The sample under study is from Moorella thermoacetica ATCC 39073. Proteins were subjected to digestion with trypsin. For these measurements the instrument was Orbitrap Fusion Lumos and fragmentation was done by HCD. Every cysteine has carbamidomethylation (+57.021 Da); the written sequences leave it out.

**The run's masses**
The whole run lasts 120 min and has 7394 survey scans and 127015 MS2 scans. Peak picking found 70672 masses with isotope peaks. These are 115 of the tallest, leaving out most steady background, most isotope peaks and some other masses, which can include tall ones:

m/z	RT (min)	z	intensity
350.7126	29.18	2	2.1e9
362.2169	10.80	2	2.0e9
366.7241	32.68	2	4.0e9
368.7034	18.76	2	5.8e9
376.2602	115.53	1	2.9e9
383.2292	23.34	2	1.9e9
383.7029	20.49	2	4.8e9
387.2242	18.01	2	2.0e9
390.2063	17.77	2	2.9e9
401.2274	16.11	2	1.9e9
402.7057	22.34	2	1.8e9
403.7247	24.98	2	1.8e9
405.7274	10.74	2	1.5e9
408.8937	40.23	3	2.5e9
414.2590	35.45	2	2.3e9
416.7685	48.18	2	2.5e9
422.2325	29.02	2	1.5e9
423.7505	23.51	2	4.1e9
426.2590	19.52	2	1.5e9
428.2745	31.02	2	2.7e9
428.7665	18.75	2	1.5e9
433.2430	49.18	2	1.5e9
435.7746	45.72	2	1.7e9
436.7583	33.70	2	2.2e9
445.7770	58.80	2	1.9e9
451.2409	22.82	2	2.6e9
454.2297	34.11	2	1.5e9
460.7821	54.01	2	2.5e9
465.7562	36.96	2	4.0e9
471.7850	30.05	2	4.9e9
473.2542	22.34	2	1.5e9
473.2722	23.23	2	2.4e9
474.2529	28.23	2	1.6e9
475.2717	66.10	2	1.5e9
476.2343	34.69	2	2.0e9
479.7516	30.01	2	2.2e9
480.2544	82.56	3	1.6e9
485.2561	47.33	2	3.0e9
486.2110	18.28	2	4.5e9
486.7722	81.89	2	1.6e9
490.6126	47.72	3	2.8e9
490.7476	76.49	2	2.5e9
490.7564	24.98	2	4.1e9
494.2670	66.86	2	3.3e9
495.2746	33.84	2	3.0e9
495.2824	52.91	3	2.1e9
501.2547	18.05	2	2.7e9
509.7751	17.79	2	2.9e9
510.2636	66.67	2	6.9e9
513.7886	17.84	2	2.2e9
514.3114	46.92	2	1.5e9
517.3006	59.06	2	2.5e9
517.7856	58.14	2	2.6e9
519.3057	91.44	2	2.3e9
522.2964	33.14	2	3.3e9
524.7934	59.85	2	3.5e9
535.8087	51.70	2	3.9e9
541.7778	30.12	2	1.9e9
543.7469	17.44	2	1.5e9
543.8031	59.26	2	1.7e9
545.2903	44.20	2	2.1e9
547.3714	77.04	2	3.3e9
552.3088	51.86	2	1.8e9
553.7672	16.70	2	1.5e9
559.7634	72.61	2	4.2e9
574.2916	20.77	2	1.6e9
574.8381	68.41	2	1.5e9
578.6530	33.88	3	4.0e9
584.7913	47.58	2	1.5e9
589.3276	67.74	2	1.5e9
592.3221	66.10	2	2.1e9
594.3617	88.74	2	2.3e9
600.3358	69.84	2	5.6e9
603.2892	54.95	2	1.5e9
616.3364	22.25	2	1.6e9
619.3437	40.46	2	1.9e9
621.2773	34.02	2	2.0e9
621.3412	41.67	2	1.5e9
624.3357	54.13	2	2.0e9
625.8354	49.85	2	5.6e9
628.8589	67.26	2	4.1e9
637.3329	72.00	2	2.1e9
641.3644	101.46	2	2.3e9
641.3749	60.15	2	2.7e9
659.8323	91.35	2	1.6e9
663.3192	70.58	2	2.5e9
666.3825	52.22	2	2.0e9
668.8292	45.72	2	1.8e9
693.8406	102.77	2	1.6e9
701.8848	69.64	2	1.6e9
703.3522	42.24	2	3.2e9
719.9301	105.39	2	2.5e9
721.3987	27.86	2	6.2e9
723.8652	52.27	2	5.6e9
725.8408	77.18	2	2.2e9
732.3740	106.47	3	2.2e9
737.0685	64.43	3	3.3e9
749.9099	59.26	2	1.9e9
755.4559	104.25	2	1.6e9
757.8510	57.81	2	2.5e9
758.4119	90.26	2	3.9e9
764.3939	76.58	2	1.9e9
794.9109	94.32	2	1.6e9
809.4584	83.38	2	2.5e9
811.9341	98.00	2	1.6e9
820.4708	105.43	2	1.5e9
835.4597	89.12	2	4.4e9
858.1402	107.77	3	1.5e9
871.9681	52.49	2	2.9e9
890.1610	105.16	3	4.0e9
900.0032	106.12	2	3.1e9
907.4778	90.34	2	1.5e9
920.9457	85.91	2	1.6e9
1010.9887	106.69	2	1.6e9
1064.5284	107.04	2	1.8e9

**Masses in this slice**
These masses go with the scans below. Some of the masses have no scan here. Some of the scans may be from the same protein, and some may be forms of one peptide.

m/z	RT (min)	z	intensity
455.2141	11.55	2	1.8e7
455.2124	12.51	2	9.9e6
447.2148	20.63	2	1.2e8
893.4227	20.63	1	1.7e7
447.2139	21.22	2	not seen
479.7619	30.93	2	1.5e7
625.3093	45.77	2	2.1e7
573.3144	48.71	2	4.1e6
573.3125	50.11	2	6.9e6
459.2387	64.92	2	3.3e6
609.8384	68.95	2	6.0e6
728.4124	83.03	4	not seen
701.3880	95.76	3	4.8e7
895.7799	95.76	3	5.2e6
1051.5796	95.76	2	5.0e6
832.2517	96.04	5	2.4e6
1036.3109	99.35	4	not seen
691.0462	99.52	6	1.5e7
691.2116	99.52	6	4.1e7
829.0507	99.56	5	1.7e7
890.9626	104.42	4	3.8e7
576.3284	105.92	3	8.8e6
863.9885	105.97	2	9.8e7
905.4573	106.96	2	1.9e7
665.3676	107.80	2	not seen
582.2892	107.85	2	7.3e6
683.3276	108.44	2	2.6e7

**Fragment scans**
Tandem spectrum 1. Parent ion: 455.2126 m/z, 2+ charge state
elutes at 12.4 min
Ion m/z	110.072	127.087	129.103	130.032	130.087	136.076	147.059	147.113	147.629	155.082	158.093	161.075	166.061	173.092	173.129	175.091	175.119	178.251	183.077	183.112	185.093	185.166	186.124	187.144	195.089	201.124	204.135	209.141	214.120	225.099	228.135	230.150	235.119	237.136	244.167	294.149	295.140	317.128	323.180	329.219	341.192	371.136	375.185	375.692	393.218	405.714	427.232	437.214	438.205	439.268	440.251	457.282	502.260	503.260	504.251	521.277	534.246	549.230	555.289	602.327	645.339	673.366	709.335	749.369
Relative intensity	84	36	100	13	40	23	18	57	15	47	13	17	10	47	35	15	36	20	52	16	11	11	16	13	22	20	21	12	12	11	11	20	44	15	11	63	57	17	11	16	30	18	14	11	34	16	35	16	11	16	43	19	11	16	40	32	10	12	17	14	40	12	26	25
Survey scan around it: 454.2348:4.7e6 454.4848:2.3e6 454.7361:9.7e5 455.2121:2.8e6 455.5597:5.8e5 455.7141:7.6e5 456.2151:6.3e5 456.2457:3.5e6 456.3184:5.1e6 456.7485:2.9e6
Identified fragments:
- y1-H2O, 129.103
- y1-NH3, 130.087
- y1, 147.113
- a2, 173.092
- b2-H2O, 183.077
- y2-CH4SO, 230.150
- y2, 294.149
- internal GMQ, 317.128
- y3-CH4SO, 329.219
- b4-H2O, 371.136
- y3, 393.218
- y4-NH3, 504.251
- y4, 521.277
- y6-CH4SO, 645.339
- y6, 709.335
Call: EAGMQVM(+15.99)K (99%)
Protein: Dihydroxy-acid dehydratase (ilvD, Q2RG93)

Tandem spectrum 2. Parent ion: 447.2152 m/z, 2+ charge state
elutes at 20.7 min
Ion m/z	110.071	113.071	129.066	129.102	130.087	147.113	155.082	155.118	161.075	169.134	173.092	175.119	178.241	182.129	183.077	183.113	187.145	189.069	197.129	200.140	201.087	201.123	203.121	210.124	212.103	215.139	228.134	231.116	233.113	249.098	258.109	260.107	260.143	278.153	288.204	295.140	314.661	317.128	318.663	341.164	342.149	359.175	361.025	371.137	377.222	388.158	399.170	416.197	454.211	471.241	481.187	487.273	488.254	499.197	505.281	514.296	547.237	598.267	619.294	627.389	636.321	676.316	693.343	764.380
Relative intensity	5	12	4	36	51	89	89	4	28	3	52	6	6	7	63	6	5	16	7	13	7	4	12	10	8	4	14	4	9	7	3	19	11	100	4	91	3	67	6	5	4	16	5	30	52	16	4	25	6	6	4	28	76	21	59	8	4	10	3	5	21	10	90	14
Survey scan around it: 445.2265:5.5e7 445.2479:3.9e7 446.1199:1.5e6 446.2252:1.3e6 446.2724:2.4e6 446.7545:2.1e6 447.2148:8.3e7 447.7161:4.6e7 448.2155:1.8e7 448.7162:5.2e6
Relative to scan 1, this peptide measures about 15.99 Da lighter. Shared peaks include scan 1's y1. Moved by the same mass: scan 1's y2 to 278.153, y3 to 377.222, y4 to 505.281, y6 to 693.343.
Identified fragments:
- internal AG, 129.066
- y1-H2O, 129.102
- y1-NH3, 130.087
- y1, 147.113
- internal GM-CO, 161.075
- a2, 173.092
- b2-H2O, 183.077
- internal GM, 189.069
- internal QV-CO, 200.140
- b2, 201.087
- internal VM-CO, 203.121
- internal QV, 228.134
- internal VM, 231.116
- b3, 258.109
- internal MQ, 260.107
- y2-H2O, 260.143
- y2, 278.153
- internal GMQ, 317.128
- y5(2+), 318.663
- internal MQV, 359.175
- b4-H2O, 371.137
- y3, 377.222
- internal GMQV, 416.197
- y4-H2O, 487.273
- y4-NH3, 488.254
- b5-H2O, 499.197
- y4, 505.281
- b6-H2O, 598.267
- y5-NH3, 619.294
- y5, 636.321
- y6-NH3, 676.316
- y6, 693.343
- y7, 764.380
Call: EAGMQVMK (99%)
Protein: Dihydroxy-acid dehydratase (ilvD, Q2RG93)

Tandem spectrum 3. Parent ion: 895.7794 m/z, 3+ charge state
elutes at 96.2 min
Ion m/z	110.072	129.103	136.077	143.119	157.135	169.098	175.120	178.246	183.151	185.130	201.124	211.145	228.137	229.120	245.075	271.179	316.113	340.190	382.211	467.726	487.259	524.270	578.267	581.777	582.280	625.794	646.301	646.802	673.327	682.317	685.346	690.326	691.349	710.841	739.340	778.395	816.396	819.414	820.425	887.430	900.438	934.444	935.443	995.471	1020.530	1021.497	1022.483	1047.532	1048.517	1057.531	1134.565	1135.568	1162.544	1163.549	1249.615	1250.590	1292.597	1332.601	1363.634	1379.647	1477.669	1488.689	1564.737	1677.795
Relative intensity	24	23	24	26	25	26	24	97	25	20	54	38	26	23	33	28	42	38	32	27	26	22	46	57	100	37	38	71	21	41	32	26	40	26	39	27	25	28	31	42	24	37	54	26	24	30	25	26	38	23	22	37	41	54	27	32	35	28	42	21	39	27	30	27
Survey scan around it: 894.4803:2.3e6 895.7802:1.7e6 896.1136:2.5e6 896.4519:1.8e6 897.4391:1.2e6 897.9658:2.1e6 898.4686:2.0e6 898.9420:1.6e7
Identified fragments:
- immonium H, 110.072
- y1-H2O, 129.103
- a2, 157.135
- b2, 185.130
- b5-H2O, 382.211
- y11-NH3(2+), 578.267
- y6, 685.346
- y7, 816.396
- y8, 887.430
- y17(2+), 900.438
- y10, 1057.531
- y21-H2O(2+), 1134.565
- y12, 1332.601
- y14, 1488.689
Call: LAGGTPLEFPTIGVCDGLAMNHVGMK (90%)
Protein: Dihydroxy-acid dehydratase (ilvD, Q2RG93)

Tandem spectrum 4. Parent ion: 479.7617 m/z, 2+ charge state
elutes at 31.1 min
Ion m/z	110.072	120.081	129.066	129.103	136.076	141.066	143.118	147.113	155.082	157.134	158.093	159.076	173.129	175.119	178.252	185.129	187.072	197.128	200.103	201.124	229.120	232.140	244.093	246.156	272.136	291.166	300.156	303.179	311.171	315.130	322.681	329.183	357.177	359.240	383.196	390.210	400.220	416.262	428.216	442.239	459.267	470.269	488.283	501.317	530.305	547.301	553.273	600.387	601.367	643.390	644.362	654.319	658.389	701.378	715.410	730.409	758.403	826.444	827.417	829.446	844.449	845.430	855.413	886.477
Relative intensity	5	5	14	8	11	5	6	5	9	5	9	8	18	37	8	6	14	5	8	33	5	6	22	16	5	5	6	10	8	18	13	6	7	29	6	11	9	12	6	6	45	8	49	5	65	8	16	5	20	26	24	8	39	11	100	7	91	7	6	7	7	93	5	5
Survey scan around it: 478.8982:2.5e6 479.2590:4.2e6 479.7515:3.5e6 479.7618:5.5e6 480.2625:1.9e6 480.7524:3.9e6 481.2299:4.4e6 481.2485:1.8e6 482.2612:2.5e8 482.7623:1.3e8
Identified fragments:
- y1-NH3, 158.093
- a2, 173.129
- y1, 175.119
- b2, 201.124
- y2, 232.140
- y3, 303.179
- y6(2+), 322.681
- y4, 416.262
- y5, 547.301
- y7, 701.378
- y8, 758.403
- y9-H2O, 827.417
- y9, 845.430
Call: ISGGPMLAGR (99%)
Protein: Dihydroxy-acid dehydratase (ilvD, Q2RG93)

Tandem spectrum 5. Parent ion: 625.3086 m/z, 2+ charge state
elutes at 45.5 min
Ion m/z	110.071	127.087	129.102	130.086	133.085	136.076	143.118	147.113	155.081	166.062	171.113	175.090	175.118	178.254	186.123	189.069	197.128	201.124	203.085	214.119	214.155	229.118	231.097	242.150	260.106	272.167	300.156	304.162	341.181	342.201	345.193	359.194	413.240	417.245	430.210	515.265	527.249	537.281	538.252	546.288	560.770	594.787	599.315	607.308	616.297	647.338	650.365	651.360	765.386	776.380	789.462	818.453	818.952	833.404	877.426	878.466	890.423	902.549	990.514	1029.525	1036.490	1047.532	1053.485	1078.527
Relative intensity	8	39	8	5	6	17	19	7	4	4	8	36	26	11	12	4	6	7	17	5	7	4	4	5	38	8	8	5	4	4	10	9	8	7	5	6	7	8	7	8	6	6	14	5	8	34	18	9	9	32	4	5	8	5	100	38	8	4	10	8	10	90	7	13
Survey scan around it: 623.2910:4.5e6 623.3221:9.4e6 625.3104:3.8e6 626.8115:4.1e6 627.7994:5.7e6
Identified fragments:
- internal GL-CO, 143.118
- internal GL, 171.113
- a2, 175.090
- y1, 175.118
- internal MG, 189.069
- b2, 203.085
- internal TE, 231.097
- b3, 260.106
- y2, 304.162
- y3, 417.245
- y7-H2O(2+), 430.210
- y9-H2O(2+), 515.265
- y4, 546.288
- precursor-H2O(2+), 616.297
- y5, 647.338
- y6, 776.380
- y7, 877.426
- y8, 990.514
- y9-H2O, 1029.525
- y9, 1047.532
Call: AMGLTETEIER (99%)
Protein: Dihydroxy-acid dehydratase (ilvD, Q2RG93)

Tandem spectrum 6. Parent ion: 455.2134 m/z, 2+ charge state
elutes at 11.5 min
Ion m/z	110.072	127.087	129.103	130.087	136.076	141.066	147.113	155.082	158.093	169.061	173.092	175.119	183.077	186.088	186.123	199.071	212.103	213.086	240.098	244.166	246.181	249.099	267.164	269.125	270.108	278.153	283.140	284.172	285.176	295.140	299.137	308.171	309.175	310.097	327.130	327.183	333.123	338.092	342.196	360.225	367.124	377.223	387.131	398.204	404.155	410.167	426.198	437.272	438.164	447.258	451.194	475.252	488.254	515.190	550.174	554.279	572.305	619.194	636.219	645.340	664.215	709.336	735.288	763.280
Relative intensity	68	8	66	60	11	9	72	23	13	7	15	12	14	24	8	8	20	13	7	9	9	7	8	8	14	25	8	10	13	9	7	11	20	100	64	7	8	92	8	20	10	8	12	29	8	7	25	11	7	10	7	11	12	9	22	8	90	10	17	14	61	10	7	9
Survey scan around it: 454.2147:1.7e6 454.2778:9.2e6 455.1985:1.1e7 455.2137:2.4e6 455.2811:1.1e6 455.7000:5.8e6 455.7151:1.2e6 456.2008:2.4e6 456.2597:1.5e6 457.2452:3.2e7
Compared with scan 2, this peptide measures about 16.00 Da heavier. Recurring here: scan 2's y1, y2 and y3. Moved by the same mass: that scan's y6 to 709.336.
Identified fragments:
- y1-H2O, 129.103
- y1-NH3, 130.087
- y1, 147.113
- a2, 173.092
- b2-H2O, 183.077
- b3-H2O, 240.098
- y2, 278.153
- y3, 377.223
- b4-H2O, 387.131
- y4-NH3, 488.254
- b5-H2O, 515.190
- y6-CH4SO, 645.340
- y6, 709.336
Call: EAGM(+15.99)QVMK (99%)
Protein: Dihydroxy-acid dehydratase (ilvD, Q2RG93)

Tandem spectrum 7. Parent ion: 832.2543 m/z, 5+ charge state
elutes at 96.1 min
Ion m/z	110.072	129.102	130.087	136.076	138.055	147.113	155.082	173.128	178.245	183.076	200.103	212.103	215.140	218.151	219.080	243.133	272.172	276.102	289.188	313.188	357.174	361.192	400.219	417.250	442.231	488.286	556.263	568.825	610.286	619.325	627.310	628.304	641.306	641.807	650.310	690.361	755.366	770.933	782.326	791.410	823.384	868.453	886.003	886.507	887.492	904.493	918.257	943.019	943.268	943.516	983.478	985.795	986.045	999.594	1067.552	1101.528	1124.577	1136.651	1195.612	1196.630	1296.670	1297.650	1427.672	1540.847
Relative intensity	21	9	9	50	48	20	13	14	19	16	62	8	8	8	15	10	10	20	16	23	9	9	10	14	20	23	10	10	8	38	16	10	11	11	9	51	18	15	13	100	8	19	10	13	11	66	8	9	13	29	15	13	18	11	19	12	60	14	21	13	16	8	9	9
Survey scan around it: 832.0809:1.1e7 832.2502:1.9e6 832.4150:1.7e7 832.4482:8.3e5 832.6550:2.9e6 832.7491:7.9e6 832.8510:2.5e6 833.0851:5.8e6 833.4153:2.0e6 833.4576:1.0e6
Identified fragments:
- immonium H, 110.072
- y1-H2O, 129.102
- y1-NH3, 130.087
- y1, 147.113
- b2-CH4SO, 155.082
- b3-CH4SO, 212.103
- b2, 219.080
- b3, 276.102
- y11(3+), 417.250
- y10(2+), 568.825
- y14(2+), 770.933
- y8, 886.507
- b17-H2O(2+), 904.493
- y9, 999.594
- y10, 1136.651
- y14, 1540.847
Call: AM(+15.99)GLTETEIERPIIGVVNAHNELIPGHIHLNNLVEAVK (60%) / none of these (40%)
Protein: Dihydroxy-acid dehydratase (ilvD, Q2RG93), if the peptide is right
Looks chimeric with: AQLEGQQLDSQTAGYLTAMAQAAK, 3+, precursor 832.08. Ions: b2 200.103, y2 218.151, y3 289.188, b3 313.188, b4 442.231, y5 488.286, y6 619.325, b6 627.310, y7 690.361, b7 755.366, y8 791.410, b8 868.453, b9 983.478, y10 1067.552, y11 1124.577, y12 1195.612, y13 1296.670, b14 1427.672

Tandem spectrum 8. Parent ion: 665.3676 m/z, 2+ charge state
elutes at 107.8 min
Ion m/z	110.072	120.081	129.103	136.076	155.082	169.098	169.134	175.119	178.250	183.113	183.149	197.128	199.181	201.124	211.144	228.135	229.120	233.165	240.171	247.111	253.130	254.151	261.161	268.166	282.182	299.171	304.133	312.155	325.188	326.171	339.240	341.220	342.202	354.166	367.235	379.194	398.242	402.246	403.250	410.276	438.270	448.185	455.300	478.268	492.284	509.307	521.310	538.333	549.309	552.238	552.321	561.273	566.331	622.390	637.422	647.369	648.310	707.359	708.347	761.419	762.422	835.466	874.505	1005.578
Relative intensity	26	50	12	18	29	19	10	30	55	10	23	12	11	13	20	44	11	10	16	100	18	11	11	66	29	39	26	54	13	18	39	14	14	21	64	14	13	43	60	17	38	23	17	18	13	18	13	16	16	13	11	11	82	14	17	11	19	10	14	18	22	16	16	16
Identified fragments:
- immonium F, 120.081
- b2, 228.135
- y2, 247.111
- internal LPA, 282.182
- y3, 304.133
- internal NLP, 325.188
- b3, 341.220
- a4, 410.276
- b4, 438.270
- y5, 448.185
- b5-NH3, 492.284
- b5, 509.307
- y6, 561.273
- b6, 622.390
- y7, 708.347
Call: LNLPAIFISGGPM (99%)
Protein: Dihydroxy-acid dehydratase (ilvD, Q2RG93)

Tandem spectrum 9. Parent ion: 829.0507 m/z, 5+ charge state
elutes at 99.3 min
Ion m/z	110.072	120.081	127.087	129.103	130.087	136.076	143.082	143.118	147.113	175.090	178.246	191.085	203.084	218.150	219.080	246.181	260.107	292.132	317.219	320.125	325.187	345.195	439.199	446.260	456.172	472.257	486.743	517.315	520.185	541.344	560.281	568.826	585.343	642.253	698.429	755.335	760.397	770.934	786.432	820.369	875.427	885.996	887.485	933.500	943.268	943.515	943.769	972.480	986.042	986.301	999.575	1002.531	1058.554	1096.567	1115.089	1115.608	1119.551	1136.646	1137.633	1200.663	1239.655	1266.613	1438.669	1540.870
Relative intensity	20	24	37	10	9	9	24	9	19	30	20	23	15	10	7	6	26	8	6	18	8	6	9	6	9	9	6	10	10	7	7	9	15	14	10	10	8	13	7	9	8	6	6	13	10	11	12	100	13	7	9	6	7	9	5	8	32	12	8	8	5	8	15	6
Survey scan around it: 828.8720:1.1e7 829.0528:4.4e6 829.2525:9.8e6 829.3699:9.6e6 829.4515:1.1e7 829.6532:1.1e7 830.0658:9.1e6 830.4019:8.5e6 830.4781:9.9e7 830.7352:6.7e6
Identified fragments:
- immonium H, 110.072
- y1-H2O, 129.103
- y1-NH3, 130.087
- y1, 147.113
- a2, 175.090
- b2, 203.084
- y2, 246.181
- b3, 260.107
- y3, 317.219
- y4, 446.260
- y10(2+), 568.826
- y14(2+), 770.934
- y9, 999.575
- b28(3+), 1002.531
- y10, 1136.646
- y14, 1540.870
Call: AMGLTETEIERPIIGVVNAHNELIPGHIHLNNLVEAVK (60%) / none of these (40%)
Protein: Dihydroxy-acid dehydratase (ilvD, Q2RG93), if the peptide is right

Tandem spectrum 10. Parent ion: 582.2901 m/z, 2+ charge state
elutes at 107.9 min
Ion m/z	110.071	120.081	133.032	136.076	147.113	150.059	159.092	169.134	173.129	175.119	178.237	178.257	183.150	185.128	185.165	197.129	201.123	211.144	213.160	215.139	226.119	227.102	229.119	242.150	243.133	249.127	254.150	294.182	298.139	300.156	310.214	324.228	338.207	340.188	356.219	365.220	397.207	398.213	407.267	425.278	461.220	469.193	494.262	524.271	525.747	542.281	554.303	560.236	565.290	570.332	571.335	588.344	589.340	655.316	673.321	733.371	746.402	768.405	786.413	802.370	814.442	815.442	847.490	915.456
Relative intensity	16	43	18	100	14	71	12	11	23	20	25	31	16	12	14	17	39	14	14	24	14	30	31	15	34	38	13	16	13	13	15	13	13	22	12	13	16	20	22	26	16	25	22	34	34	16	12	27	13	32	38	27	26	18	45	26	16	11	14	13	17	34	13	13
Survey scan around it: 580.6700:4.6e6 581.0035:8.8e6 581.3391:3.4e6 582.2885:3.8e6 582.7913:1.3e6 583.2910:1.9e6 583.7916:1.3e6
Identified fragments:
- y1, 150.059
- a2, 215.139
- b2, 243.133
- y2, 249.127
- internal IAD, 300.156
- b3-H2O, 338.207
- b3, 356.219
- b5-H2O, 524.271
- b5, 542.281
- b6-H2O, 655.316
- b6, 673.321
- b7-H2O, 768.405
- b7, 786.413
- b8, 915.456
Call: ELIADMIEVM (99%)
Protein: Dihydroxy-acid dehydratase (ilvD, Q2RG93)

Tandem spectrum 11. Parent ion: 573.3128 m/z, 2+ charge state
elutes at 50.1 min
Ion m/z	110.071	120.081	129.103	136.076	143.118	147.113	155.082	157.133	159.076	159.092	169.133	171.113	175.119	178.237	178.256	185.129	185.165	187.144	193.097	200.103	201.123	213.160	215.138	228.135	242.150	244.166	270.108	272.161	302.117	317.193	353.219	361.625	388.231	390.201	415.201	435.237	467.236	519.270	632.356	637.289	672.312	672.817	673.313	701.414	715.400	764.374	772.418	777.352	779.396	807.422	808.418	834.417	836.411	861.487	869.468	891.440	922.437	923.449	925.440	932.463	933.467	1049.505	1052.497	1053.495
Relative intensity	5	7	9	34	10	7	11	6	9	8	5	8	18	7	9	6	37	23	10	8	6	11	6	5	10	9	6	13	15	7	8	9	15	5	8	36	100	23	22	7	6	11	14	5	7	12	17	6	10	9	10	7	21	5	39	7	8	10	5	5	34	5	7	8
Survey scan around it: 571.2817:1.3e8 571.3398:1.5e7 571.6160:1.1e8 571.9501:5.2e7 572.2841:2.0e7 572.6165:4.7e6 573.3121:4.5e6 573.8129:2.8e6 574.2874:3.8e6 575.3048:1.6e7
Identified fragments:
- y1, 175.119
- a2, 185.165
- b2, 213.160
- internal PGM(+15.99), 302.117
- y3, 317.193
- y4, 388.231
- y7(2+), 390.201
- internal PGM(+15.99)L, 415.201
- y9-CH4SO(2+), 435.237
- y9(2+), 467.236
- y5, 519.270
- y6, 632.356
- y8-CH4SO, 772.418
- y7, 779.396
- y8, 836.411
- y9-CH4SO, 869.468
- y9, 933.467
Call: IVPGM(+15.99)LMAAAR (99%)
Protein: Dihydroxy-acid dehydratase (ilvD, Q2RG93)

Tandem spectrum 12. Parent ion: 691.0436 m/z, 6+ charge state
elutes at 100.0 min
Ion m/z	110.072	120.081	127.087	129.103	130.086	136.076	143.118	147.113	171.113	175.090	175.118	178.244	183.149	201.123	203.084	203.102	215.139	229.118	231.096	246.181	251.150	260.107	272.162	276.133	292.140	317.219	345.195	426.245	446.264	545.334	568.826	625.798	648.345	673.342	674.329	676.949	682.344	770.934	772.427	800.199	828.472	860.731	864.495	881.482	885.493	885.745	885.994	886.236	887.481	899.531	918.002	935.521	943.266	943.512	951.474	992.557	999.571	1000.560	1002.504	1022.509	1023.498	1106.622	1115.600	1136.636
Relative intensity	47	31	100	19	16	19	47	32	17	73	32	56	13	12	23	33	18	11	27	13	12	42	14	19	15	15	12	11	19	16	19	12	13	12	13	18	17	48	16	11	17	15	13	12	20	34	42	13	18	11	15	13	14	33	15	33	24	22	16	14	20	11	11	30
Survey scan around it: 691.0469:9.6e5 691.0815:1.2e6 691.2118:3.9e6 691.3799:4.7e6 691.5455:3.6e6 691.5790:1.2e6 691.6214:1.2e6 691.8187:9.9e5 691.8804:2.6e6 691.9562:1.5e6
Identified fragments:
- immonium H, 110.072
- y1-H2O, 129.103
- y1-NH3, 130.086
- y1, 147.113
- a2, 175.090
- b2, 203.084
- y2, 246.181
- b3, 260.107
- internal GLT, 272.162
- internal PGH, 292.140
- y3, 317.219
- y4, 446.264
- y5, 545.334
- y10(2+), 568.826
- y14(2+), 770.934
- y9, 999.571
- y10, 1136.636
Call: AMGLTETEIERPIIGVVNAHNELIPGHIHLNNLVEAVK (90%)
Protein: Dihydroxy-acid dehydratase (ilvD, Q2RG93)

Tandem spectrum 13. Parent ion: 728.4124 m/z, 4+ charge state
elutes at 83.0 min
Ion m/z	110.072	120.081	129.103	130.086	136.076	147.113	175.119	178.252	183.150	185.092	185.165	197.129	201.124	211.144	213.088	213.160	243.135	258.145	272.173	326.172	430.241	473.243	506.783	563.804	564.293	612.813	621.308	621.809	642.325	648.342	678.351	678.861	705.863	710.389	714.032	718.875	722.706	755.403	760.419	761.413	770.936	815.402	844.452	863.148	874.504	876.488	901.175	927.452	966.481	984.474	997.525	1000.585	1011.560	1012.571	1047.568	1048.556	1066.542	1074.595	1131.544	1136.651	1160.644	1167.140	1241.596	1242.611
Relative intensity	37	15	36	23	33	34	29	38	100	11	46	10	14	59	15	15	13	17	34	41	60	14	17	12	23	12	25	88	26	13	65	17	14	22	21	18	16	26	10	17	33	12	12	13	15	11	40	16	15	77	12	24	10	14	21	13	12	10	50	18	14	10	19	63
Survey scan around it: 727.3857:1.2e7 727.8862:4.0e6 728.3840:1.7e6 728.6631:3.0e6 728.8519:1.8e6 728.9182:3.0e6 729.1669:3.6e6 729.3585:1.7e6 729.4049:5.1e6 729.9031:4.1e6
Relative to scan 12, this peptide measures about 1230.60 Da lighter. The peaks in common include scan 12's y1, y10 and y14(2+).
Identified fragments:
- immonium H, 110.072
- y1-H2O, 129.103
- y1-NH3, 130.086
- y1, 147.113
- a2, 183.150
- b2, 211.144
- b11-H2O(2+), 563.804
- b11-NH3(2+), 564.293
- y14(2+), 770.936
- y24(3+), 863.148
- y10, 1136.651
Call: PIIGVVNAHNELIPGHIHLNNLVEAVK (55%) / none of these (45%)
Protein: Dihydroxy-acid dehydratase (ilvD, Q2RG93), if the peptide is right

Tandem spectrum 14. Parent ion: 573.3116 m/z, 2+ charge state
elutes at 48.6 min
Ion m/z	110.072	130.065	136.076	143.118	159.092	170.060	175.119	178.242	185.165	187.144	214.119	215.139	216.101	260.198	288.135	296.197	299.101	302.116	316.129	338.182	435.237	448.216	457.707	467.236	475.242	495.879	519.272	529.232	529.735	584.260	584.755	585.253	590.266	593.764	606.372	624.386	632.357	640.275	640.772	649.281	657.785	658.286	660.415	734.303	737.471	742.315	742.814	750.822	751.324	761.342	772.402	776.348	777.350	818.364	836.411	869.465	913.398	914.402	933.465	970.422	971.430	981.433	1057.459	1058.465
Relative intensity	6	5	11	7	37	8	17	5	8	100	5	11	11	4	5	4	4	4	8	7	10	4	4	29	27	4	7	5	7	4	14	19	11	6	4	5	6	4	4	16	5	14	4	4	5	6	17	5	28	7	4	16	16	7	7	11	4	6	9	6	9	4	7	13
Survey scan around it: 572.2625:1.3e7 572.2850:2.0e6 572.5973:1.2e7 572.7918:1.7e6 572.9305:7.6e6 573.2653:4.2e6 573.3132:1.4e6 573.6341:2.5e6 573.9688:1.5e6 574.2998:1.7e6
The same precursor as scan 11, but 2 min earlier. Shared peaks include scan 11's y1, y5, y6, y8, y9 and y9(2+).
Identified fragments:
- y1, 175.119
- a2, 185.165
- y9-CH4SO(2+), 435.237
- y9(2+), 467.236
- y5, 519.272
- y6, 632.357
- y8, 836.411
- y9-CH4SO, 869.465
- y9, 933.465
Call: IVPGM(+15.99)LMAAAR (90%)
Protein: Dihydroxy-acid dehydratase (ilvD, Q2RG93)
Looks chimeric with: TLWEQSGHWDHYR, 3+, precursor 572.26. Ions: b2 215.139, y2 338.182, y3 475.242, y4 590.266, y5 776.348, y8 1057.459

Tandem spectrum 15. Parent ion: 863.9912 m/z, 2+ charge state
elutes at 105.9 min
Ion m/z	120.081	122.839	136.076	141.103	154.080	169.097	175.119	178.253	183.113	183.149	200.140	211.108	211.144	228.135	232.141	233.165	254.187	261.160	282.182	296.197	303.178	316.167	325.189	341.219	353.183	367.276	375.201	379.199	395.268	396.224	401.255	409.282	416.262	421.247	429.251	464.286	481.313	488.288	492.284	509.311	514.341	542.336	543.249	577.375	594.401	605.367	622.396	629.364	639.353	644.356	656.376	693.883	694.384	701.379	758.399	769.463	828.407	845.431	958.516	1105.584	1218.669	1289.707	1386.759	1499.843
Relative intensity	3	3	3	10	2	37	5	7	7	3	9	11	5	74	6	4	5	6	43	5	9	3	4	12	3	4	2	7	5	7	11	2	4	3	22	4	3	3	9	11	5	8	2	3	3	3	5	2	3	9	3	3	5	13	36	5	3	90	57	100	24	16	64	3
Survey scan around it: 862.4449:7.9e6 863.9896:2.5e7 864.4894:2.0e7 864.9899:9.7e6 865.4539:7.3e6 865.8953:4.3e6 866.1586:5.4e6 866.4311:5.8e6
Against scan 8, this peptide measures about 397.25 Da heavier. Recurring here: scan 8's b2, b3, b5 and b6. Shifted by that mass: that scan's y2 to 644.356 (y6 here), y3 to 701.379 (y7 here), y5 to 845.431 (y9 here), y6 to 958.516 (y10 here), y7 to 1105.584 (y11 here).
Identified fragments:
- immonium F, 120.081
- internal PA-CO, 141.103
- internal PA, 169.097
- y1, 175.119
- internal LP-CO, 183.149
- a2, 200.140
- b2-NH3, 211.108
- internal LP, 211.144
- b2, 228.135
- y2, 232.141
- internal IF-CO, 233.165
- internal IF, 261.160
- internal LPA, 282.182
- y3, 303.178
- internal MLA, 316.167
- internal NLP, 325.189
- b3, 341.219
- internal LPAI, 395.268
- internal NLPA, 396.224
- y4, 416.262
- b4-NH3, 421.247
- internal PAIF, 429.251
- a5, 481.313
- b5-NH3, 492.284
- b5, 509.311
- internal PAIFI, 542.336
- a6, 594.401
- b6-NH3, 605.367
- b6, 622.396
- internal PAIFIS, 629.364
- y6, 644.356
- y14(2+), 693.883
- y14(2+)+i, 694.384
- y7, 701.379
- y8, 758.399
- b7, 769.463
- y9-NH3, 828.407
- y9, 845.431
- y10, 958.516
- y11, 1105.584
- y12, 1218.669
- y13, 1289.707
- y14, 1386.759
- y15, 1499.843
Call: LNLPAIFISGGPMLAGR (99%)
Protein: Dihydroxy-acid dehydratase (ilvD, Q2RG93)

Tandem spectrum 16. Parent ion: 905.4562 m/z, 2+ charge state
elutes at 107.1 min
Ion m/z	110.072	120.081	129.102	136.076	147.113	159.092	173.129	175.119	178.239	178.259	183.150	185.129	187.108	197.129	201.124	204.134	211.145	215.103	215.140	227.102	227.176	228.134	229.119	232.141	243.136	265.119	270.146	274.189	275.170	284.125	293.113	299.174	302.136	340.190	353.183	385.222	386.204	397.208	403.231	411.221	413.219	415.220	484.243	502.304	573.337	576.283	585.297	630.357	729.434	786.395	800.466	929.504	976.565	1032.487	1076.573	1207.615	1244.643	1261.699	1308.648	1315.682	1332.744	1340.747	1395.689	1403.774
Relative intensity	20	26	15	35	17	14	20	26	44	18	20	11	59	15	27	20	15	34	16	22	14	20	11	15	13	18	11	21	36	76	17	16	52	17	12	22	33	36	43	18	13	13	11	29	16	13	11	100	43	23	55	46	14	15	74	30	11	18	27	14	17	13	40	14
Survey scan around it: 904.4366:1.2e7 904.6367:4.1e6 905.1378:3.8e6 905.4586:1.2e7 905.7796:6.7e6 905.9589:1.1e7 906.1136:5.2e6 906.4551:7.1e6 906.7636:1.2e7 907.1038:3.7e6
Identified fragments:
- immonium F, 120.081
- y1-H2O, 129.102
- y1, 147.113
- internal SL-CO, 173.129
- a2, 187.108
- internal SL, 201.124
- y2, 204.134
- b2, 215.103
- internal VQ, 228.134
- y3, 275.170
- b3-H2O, 284.125
- internal AVQ, 299.174
- b3, 302.136
- y4-H2O, 385.222
- y4-NH3, 386.204
- b4-H2O, 397.208
- y4, 403.231
- b4, 415.220
- b5-H2O, 484.243
- y5, 502.304
- y6, 573.337
- y7, 630.357
- y8, 729.434
- y9, 800.466
- y10, 929.504
- y11, 1076.573
- y12, 1207.615
- y13, 1308.648
- y14, 1395.689
Call: DVSLSTMFEAVGAVQAGK (99%)
Protein: Dihydroxy-acid dehydratase (ilvD, Q2RG93)

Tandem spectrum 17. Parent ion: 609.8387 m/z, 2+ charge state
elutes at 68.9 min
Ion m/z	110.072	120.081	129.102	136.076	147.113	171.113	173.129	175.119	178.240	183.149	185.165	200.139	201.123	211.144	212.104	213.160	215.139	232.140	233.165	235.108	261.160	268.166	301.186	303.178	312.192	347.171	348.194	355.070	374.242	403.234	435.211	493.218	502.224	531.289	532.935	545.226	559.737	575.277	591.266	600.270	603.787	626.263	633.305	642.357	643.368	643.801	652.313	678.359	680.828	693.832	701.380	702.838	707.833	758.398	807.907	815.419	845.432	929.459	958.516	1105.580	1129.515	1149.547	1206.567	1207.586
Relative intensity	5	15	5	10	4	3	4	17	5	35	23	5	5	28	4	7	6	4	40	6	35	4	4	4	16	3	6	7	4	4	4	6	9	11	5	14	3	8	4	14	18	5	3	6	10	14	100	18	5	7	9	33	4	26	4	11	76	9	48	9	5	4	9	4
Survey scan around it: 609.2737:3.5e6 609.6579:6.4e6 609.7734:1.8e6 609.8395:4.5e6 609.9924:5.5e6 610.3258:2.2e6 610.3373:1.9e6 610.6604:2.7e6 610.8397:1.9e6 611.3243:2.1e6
Compared with scan 4, the neutral mass is about 260.15 Da heavier. The peaks in common include that scan's y1, y2, y3, y7, y8 and y9.
Identified fragments:
- immonium F, 120.081
- y1, 175.119
- internal GGP, 212.104
- y2, 232.140
- a2, 233.165
- b2, 261.160
- y3, 303.178
- internal FIS, 348.194
- b3, 374.242
- y7, 701.380
- y8, 758.398
- y9, 845.432
- y10, 958.516
- y11, 1105.580
Call: IFISGGPMLAGR (99%)
Protein: Dihydroxy-acid dehydratase (ilvD, Q2RG93)

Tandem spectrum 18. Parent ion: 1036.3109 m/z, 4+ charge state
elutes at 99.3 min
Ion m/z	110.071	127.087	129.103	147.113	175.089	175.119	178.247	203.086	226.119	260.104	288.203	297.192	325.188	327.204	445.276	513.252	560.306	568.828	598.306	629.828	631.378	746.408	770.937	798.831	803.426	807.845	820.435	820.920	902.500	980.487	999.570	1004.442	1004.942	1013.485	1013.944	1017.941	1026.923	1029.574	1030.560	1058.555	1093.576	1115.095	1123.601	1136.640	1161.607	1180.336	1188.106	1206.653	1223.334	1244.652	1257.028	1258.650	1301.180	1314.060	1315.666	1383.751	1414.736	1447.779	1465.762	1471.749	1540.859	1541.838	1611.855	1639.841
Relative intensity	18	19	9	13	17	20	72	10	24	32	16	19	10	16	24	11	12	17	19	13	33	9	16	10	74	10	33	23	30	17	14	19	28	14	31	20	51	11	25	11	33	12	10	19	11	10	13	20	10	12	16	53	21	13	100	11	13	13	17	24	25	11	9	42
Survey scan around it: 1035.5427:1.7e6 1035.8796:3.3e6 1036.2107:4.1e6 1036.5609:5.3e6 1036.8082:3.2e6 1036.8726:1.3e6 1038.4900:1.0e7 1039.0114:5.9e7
Identified fragments:
- immonium H, 110.071
- y1-H2O, 129.103
- y1, 147.113
- a2, 175.089
- b2, 203.086
- b3, 260.104
- internal NLV, 327.204
- y10-NH3(2+), 560.306
- y10(2+), 568.828
- y14(2+), 770.937
- y9, 999.570
- b21(2+), 1123.601
- y10, 1136.640
- y32(3+), 1180.336
- b22(2+), 1188.106
- y33(3+), 1223.334
- b23(2+), 1244.652
- y34(3+), 1257.028
- b24(2+), 1301.180
- y14, 1540.859
- b15, 1611.855
Call: AMGLTETEIERPIIGVVNAHNELIPGHIHLNNLVEAVK at M+1 (90%)
Protein: Dihydroxy-acid dehydratase (ilvD, Q2RG93)

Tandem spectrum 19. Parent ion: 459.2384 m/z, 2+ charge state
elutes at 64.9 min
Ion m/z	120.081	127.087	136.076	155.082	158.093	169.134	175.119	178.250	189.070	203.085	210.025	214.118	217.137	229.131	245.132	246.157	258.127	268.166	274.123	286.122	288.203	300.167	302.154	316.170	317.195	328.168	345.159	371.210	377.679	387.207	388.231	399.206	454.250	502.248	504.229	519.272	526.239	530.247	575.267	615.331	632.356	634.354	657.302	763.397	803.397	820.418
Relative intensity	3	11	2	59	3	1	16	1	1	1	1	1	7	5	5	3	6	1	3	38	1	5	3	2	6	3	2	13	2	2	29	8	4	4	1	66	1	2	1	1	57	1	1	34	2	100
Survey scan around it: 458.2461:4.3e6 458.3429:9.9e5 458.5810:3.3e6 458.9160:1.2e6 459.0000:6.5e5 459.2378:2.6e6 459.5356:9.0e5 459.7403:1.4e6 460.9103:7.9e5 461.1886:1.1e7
Relative to scan 14, the neutral mass is about 228.15 Da lighter. Recurring here: scan 14's y1, y5 and y6.
Identified fragments:
- a2, 127.087
- b2, 155.082
- y1-NH3, 158.093
- y1, 175.119
- internal GM, 189.070
- internal MA, 203.085
- internal AAA, 214.118
- internal ML-CO, 217.137
- y2-NH3, 229.131
- internal ML, 245.132
- y2, 246.157
- a3, 258.127
- internal MAA, 274.123
- b3, 286.122
- y3-NH3, 300.167
- internal GML, 302.154
- internal LMA, 316.170
- y3, 317.195
- internal MAAA, 345.159
- a4, 371.210
- internal LMAA, 387.207
- y4, 388.231
- b4, 399.206
- y5-NH3, 502.248
- y5, 519.272
- b5, 530.247
- y6-NH3, 615.331
- y6, 632.356
- y7, 763.397
- y8-NH3, 803.397
- y8, 820.418
Call: PGMLMAAAR (99%)
Protein: Dihydroxy-acid dehydratase (ilvD, Q2RG93)

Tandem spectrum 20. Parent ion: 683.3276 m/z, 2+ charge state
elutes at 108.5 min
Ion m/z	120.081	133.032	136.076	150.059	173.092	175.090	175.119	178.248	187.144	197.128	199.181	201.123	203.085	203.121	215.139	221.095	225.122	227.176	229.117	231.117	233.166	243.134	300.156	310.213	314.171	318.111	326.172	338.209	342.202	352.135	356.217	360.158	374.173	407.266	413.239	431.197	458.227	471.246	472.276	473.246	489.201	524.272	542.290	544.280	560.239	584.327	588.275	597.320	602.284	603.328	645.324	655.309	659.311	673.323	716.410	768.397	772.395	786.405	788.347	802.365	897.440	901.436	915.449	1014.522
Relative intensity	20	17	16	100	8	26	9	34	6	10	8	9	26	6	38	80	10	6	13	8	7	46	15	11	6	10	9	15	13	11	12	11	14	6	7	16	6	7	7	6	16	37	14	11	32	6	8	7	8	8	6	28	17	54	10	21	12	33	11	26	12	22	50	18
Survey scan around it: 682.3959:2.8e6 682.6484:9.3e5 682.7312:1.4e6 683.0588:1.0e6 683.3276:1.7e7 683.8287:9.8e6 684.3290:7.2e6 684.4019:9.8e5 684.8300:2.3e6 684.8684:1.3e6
Against scan 10, the neutral mass is about 202.07 Da heavier. Shared peaks include scan 10's b2, b3, b6, b7, b8 and y1.
Identified fragments:
- y1, 150.059
- internal LI-CO, 199.181
- internal EV-CO, 201.123
- y2-H2O, 203.085
- internal VM-CO, 203.121
- a2, 215.139
- y2, 221.095
- b2-H2O, 225.122
- internal LI, 227.176
- internal EV, 229.117
- internal VM, 231.117
- b2, 243.134
- internal IAD, 300.156
- internal ADM, 318.111
- b3-H2O, 338.209
- internal IEV, 342.202
- y3, 352.135
- b3, 356.217
- internal DMI, 360.158
- internal MIE, 374.173
- internal LIAD, 413.239
- internal IADM, 431.197
- internal MIEV, 473.246
- internal DMIE, 489.201
- b5-H2O, 524.272
- a6, 645.324
- b6-H2O, 655.309
- b6, 673.323
- b7-H2O, 768.397
- b7, 786.405
- b8-H2O, 897.440
- b8, 915.449
- b9, 1014.522
Call: ELIADMIEVMAM (99%)
Protein: Dihydroxy-acid dehydratase (ilvD, Q2RG93)

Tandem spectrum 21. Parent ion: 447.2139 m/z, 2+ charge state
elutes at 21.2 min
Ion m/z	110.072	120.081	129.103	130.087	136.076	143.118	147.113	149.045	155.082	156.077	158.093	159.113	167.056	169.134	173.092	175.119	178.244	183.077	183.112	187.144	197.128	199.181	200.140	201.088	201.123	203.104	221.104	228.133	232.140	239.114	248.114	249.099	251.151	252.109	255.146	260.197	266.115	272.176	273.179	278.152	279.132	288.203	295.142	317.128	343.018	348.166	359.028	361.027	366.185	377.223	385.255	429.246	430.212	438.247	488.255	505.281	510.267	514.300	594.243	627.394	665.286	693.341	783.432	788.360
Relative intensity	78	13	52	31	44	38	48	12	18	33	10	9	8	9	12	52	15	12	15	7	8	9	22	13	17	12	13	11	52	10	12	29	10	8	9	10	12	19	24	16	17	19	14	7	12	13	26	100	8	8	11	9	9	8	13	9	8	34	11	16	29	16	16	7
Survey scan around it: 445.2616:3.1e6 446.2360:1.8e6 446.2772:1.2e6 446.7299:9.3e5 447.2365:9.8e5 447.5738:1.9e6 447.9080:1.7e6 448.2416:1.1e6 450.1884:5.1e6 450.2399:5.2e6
Same precursor as scan 2 and at about the same time. Shared peaks include that scan's b2, y1, y2, y3, y4 and y6.
Identified fragments:
- y1-H2O, 129.103
- y1-NH3, 130.087
- y1, 147.113
- a2, 173.092
- b2-H2O, 183.077
- b2, 201.088
- y2, 278.152
- y3, 377.223
- y4-NH3, 488.255
- y4, 505.281
- y6, 693.341
Call: EAGMQVMK (90%)
Protein: Dihydroxy-acid dehydratase (ilvD, Q2RG93)

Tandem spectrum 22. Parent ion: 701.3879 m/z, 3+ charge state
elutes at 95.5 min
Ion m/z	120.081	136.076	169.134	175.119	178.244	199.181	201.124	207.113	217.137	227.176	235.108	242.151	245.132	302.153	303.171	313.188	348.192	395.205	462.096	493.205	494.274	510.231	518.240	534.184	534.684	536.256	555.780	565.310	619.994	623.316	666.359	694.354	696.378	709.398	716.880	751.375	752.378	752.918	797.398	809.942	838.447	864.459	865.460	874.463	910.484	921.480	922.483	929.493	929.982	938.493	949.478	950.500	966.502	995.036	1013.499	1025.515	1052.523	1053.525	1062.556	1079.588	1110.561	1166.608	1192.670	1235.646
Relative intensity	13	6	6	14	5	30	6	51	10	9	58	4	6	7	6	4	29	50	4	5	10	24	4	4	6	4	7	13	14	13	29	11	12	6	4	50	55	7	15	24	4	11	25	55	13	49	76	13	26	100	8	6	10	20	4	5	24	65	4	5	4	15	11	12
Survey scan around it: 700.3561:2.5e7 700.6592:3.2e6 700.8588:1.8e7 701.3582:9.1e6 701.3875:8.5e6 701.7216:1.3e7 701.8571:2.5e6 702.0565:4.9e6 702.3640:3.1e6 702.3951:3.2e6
Identified fragments:
- immonium F, 120.081
- y1, 175.119
- a2, 199.181
- b2, 227.176
- y4, 494.274
- y5, 565.310
- y6, 666.359
- y12(2+), 696.378
- y13(2+), 752.918
- y7, 797.398
- y14(2+), 809.942
- y15-H2O(2+), 865.460
- y15(2+), 874.463
- y8, 910.484
- y16-H2O(2+), 929.493
- y16-NH3(2+), 929.982
- y16(2+), 938.493
- y17(2+), 995.036
- y9, 1025.515
- b10, 1192.670
- y11, 1235.646
Call: LLQENIRPLDIMTATAFR (99%)
Protein: Dihydroxy-acid dehydratase (ilvD, Q2RG93)
Looks chimeric with: SFIMGLGALDGYR, 2+, precursor 700.36. Ions: b2 235.108, b3 348.192, y3 395.205, y4 510.231, b5 536.256, y5 623.316, y6 694.354, y7 751.375, y8 864.459, y9 921.480, y10 1052.523

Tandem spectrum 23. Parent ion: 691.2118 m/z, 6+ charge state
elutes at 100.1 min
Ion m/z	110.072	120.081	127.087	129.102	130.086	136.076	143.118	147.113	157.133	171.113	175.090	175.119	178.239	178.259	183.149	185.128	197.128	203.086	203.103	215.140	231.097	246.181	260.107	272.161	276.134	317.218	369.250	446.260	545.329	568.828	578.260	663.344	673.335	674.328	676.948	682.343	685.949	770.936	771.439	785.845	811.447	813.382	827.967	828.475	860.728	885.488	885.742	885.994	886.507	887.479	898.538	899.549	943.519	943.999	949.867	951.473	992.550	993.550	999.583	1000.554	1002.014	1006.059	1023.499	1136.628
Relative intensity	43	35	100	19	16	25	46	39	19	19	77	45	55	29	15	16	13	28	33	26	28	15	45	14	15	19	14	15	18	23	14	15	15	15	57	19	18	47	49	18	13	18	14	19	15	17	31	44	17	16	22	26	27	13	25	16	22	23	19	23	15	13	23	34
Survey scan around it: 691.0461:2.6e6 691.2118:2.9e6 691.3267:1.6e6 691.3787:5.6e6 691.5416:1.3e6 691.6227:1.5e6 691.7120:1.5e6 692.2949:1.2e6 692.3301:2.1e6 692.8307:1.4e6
Identified fragments:
- immonium H, 110.072
- y1-H2O, 129.102
- y1-NH3, 130.086
- y1, 147.113
- a2, 175.090
- b2, 203.086
- y2, 246.181
- b3, 260.107
- internal GLT, 272.161
- y3, 317.218
- internal IGVV, 369.250
- y4, 446.260
- y5, 545.329
- y10(2+), 568.828
- y14(2+), 770.936
- y14(2+)+i, 771.439
- y8, 886.507
- y9, 999.583
- y10, 1136.628
Call: AMGLTETEIERPIIGVVNAHNELIPGHIHLNNLVEAVK at M+1 (75%) / AMGLTETEIERPIIGVVNAHN(+0.98)ELIPGHIHLNNLVEAVK (10%) / none of these (15%)
Protein: Dihydroxy-acid dehydratase (ilvD, Q2RG93)

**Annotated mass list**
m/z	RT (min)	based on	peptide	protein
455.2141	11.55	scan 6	EAGM(+15.99)QVMK	ilvD
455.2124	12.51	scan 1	EAGMQVM(+15.99)K	ilvD
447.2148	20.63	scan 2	EAGMQVMK	ilvD
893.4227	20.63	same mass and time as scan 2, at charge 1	EAGMQVMK	ilvD
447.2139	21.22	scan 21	EAGMQVMK	ilvD
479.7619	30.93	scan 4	ISGGPMLAGR	ilvD
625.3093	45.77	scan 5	AMGLTETEIER	ilvD
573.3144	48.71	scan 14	IVPGM(+15.99)LMAAAR	ilvD
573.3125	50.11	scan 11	IVPGM(+15.99)LMAAAR	ilvD
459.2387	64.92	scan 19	PGMLMAAAR	ilvD
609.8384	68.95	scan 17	IFISGGPMLAGR	ilvD
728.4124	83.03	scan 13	PIIGVVNAHNELIPGHIHLNNLVEAVK (uncertain)	ilvD, if the peptide is right
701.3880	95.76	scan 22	LLQENIRPLDIMTATAFR	ilvD
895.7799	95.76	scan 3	LAGGTPLEFPTIGVCDGLAMNHVGMK	ilvD
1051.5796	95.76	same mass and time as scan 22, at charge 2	LLQENIRPLDIMTATAFR	ilvD
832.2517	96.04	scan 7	AM(+15.99)GLTETEIERPIIGVVNAHNELIPGHIHLNNLVEAVK (uncertain)	ilvD, if the peptide is right
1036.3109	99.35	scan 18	AMGLTETEIERPIIGVVNAHNELIPGHIHLNNLVEAVK at M+1	ilvD
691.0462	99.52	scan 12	AMGLTETEIERPIIGVVNAHNELIPGHIHLNNLVEAVK	ilvD
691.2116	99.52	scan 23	AMGLTETEIERPIIGVVNAHNELIPGHIHLNNLVEAVK at M+1 (uncertain)	ilvD
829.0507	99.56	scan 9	AMGLTETEIERPIIGVVNAHNELIPGHIHLNNLVEAVK (uncertain)	ilvD, if the peptide is right
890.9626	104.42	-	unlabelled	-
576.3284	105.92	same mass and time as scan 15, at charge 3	LNLPAIFISGGPMLAGR	ilvD
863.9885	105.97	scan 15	LNLPAIFISGGPMLAGR	ilvD
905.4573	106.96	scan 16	DVSLSTMFEAVGAVQAGK	ilvD
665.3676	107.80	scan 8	LNLPAIFISGGPM	ilvD
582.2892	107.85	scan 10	ELIADMIEVM	ilvD
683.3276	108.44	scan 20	ELIADMIEVMAM	ilvD

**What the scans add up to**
- Scans 1, 2, 3, 4, 5, 6, 8, 10, 11, 12, 14, 15, 16, 17, 18, 19, 20, 21, 22 and 23: 14 peptides of Dihydroxy-acid dehydratase (ilvD, Q2RG93). These scans cover residues 21-58, 63-88, 95-106, 122-149, 154-171 and 230-255 of its 552 residues. Scans 7, 9 and 13 may belong here too.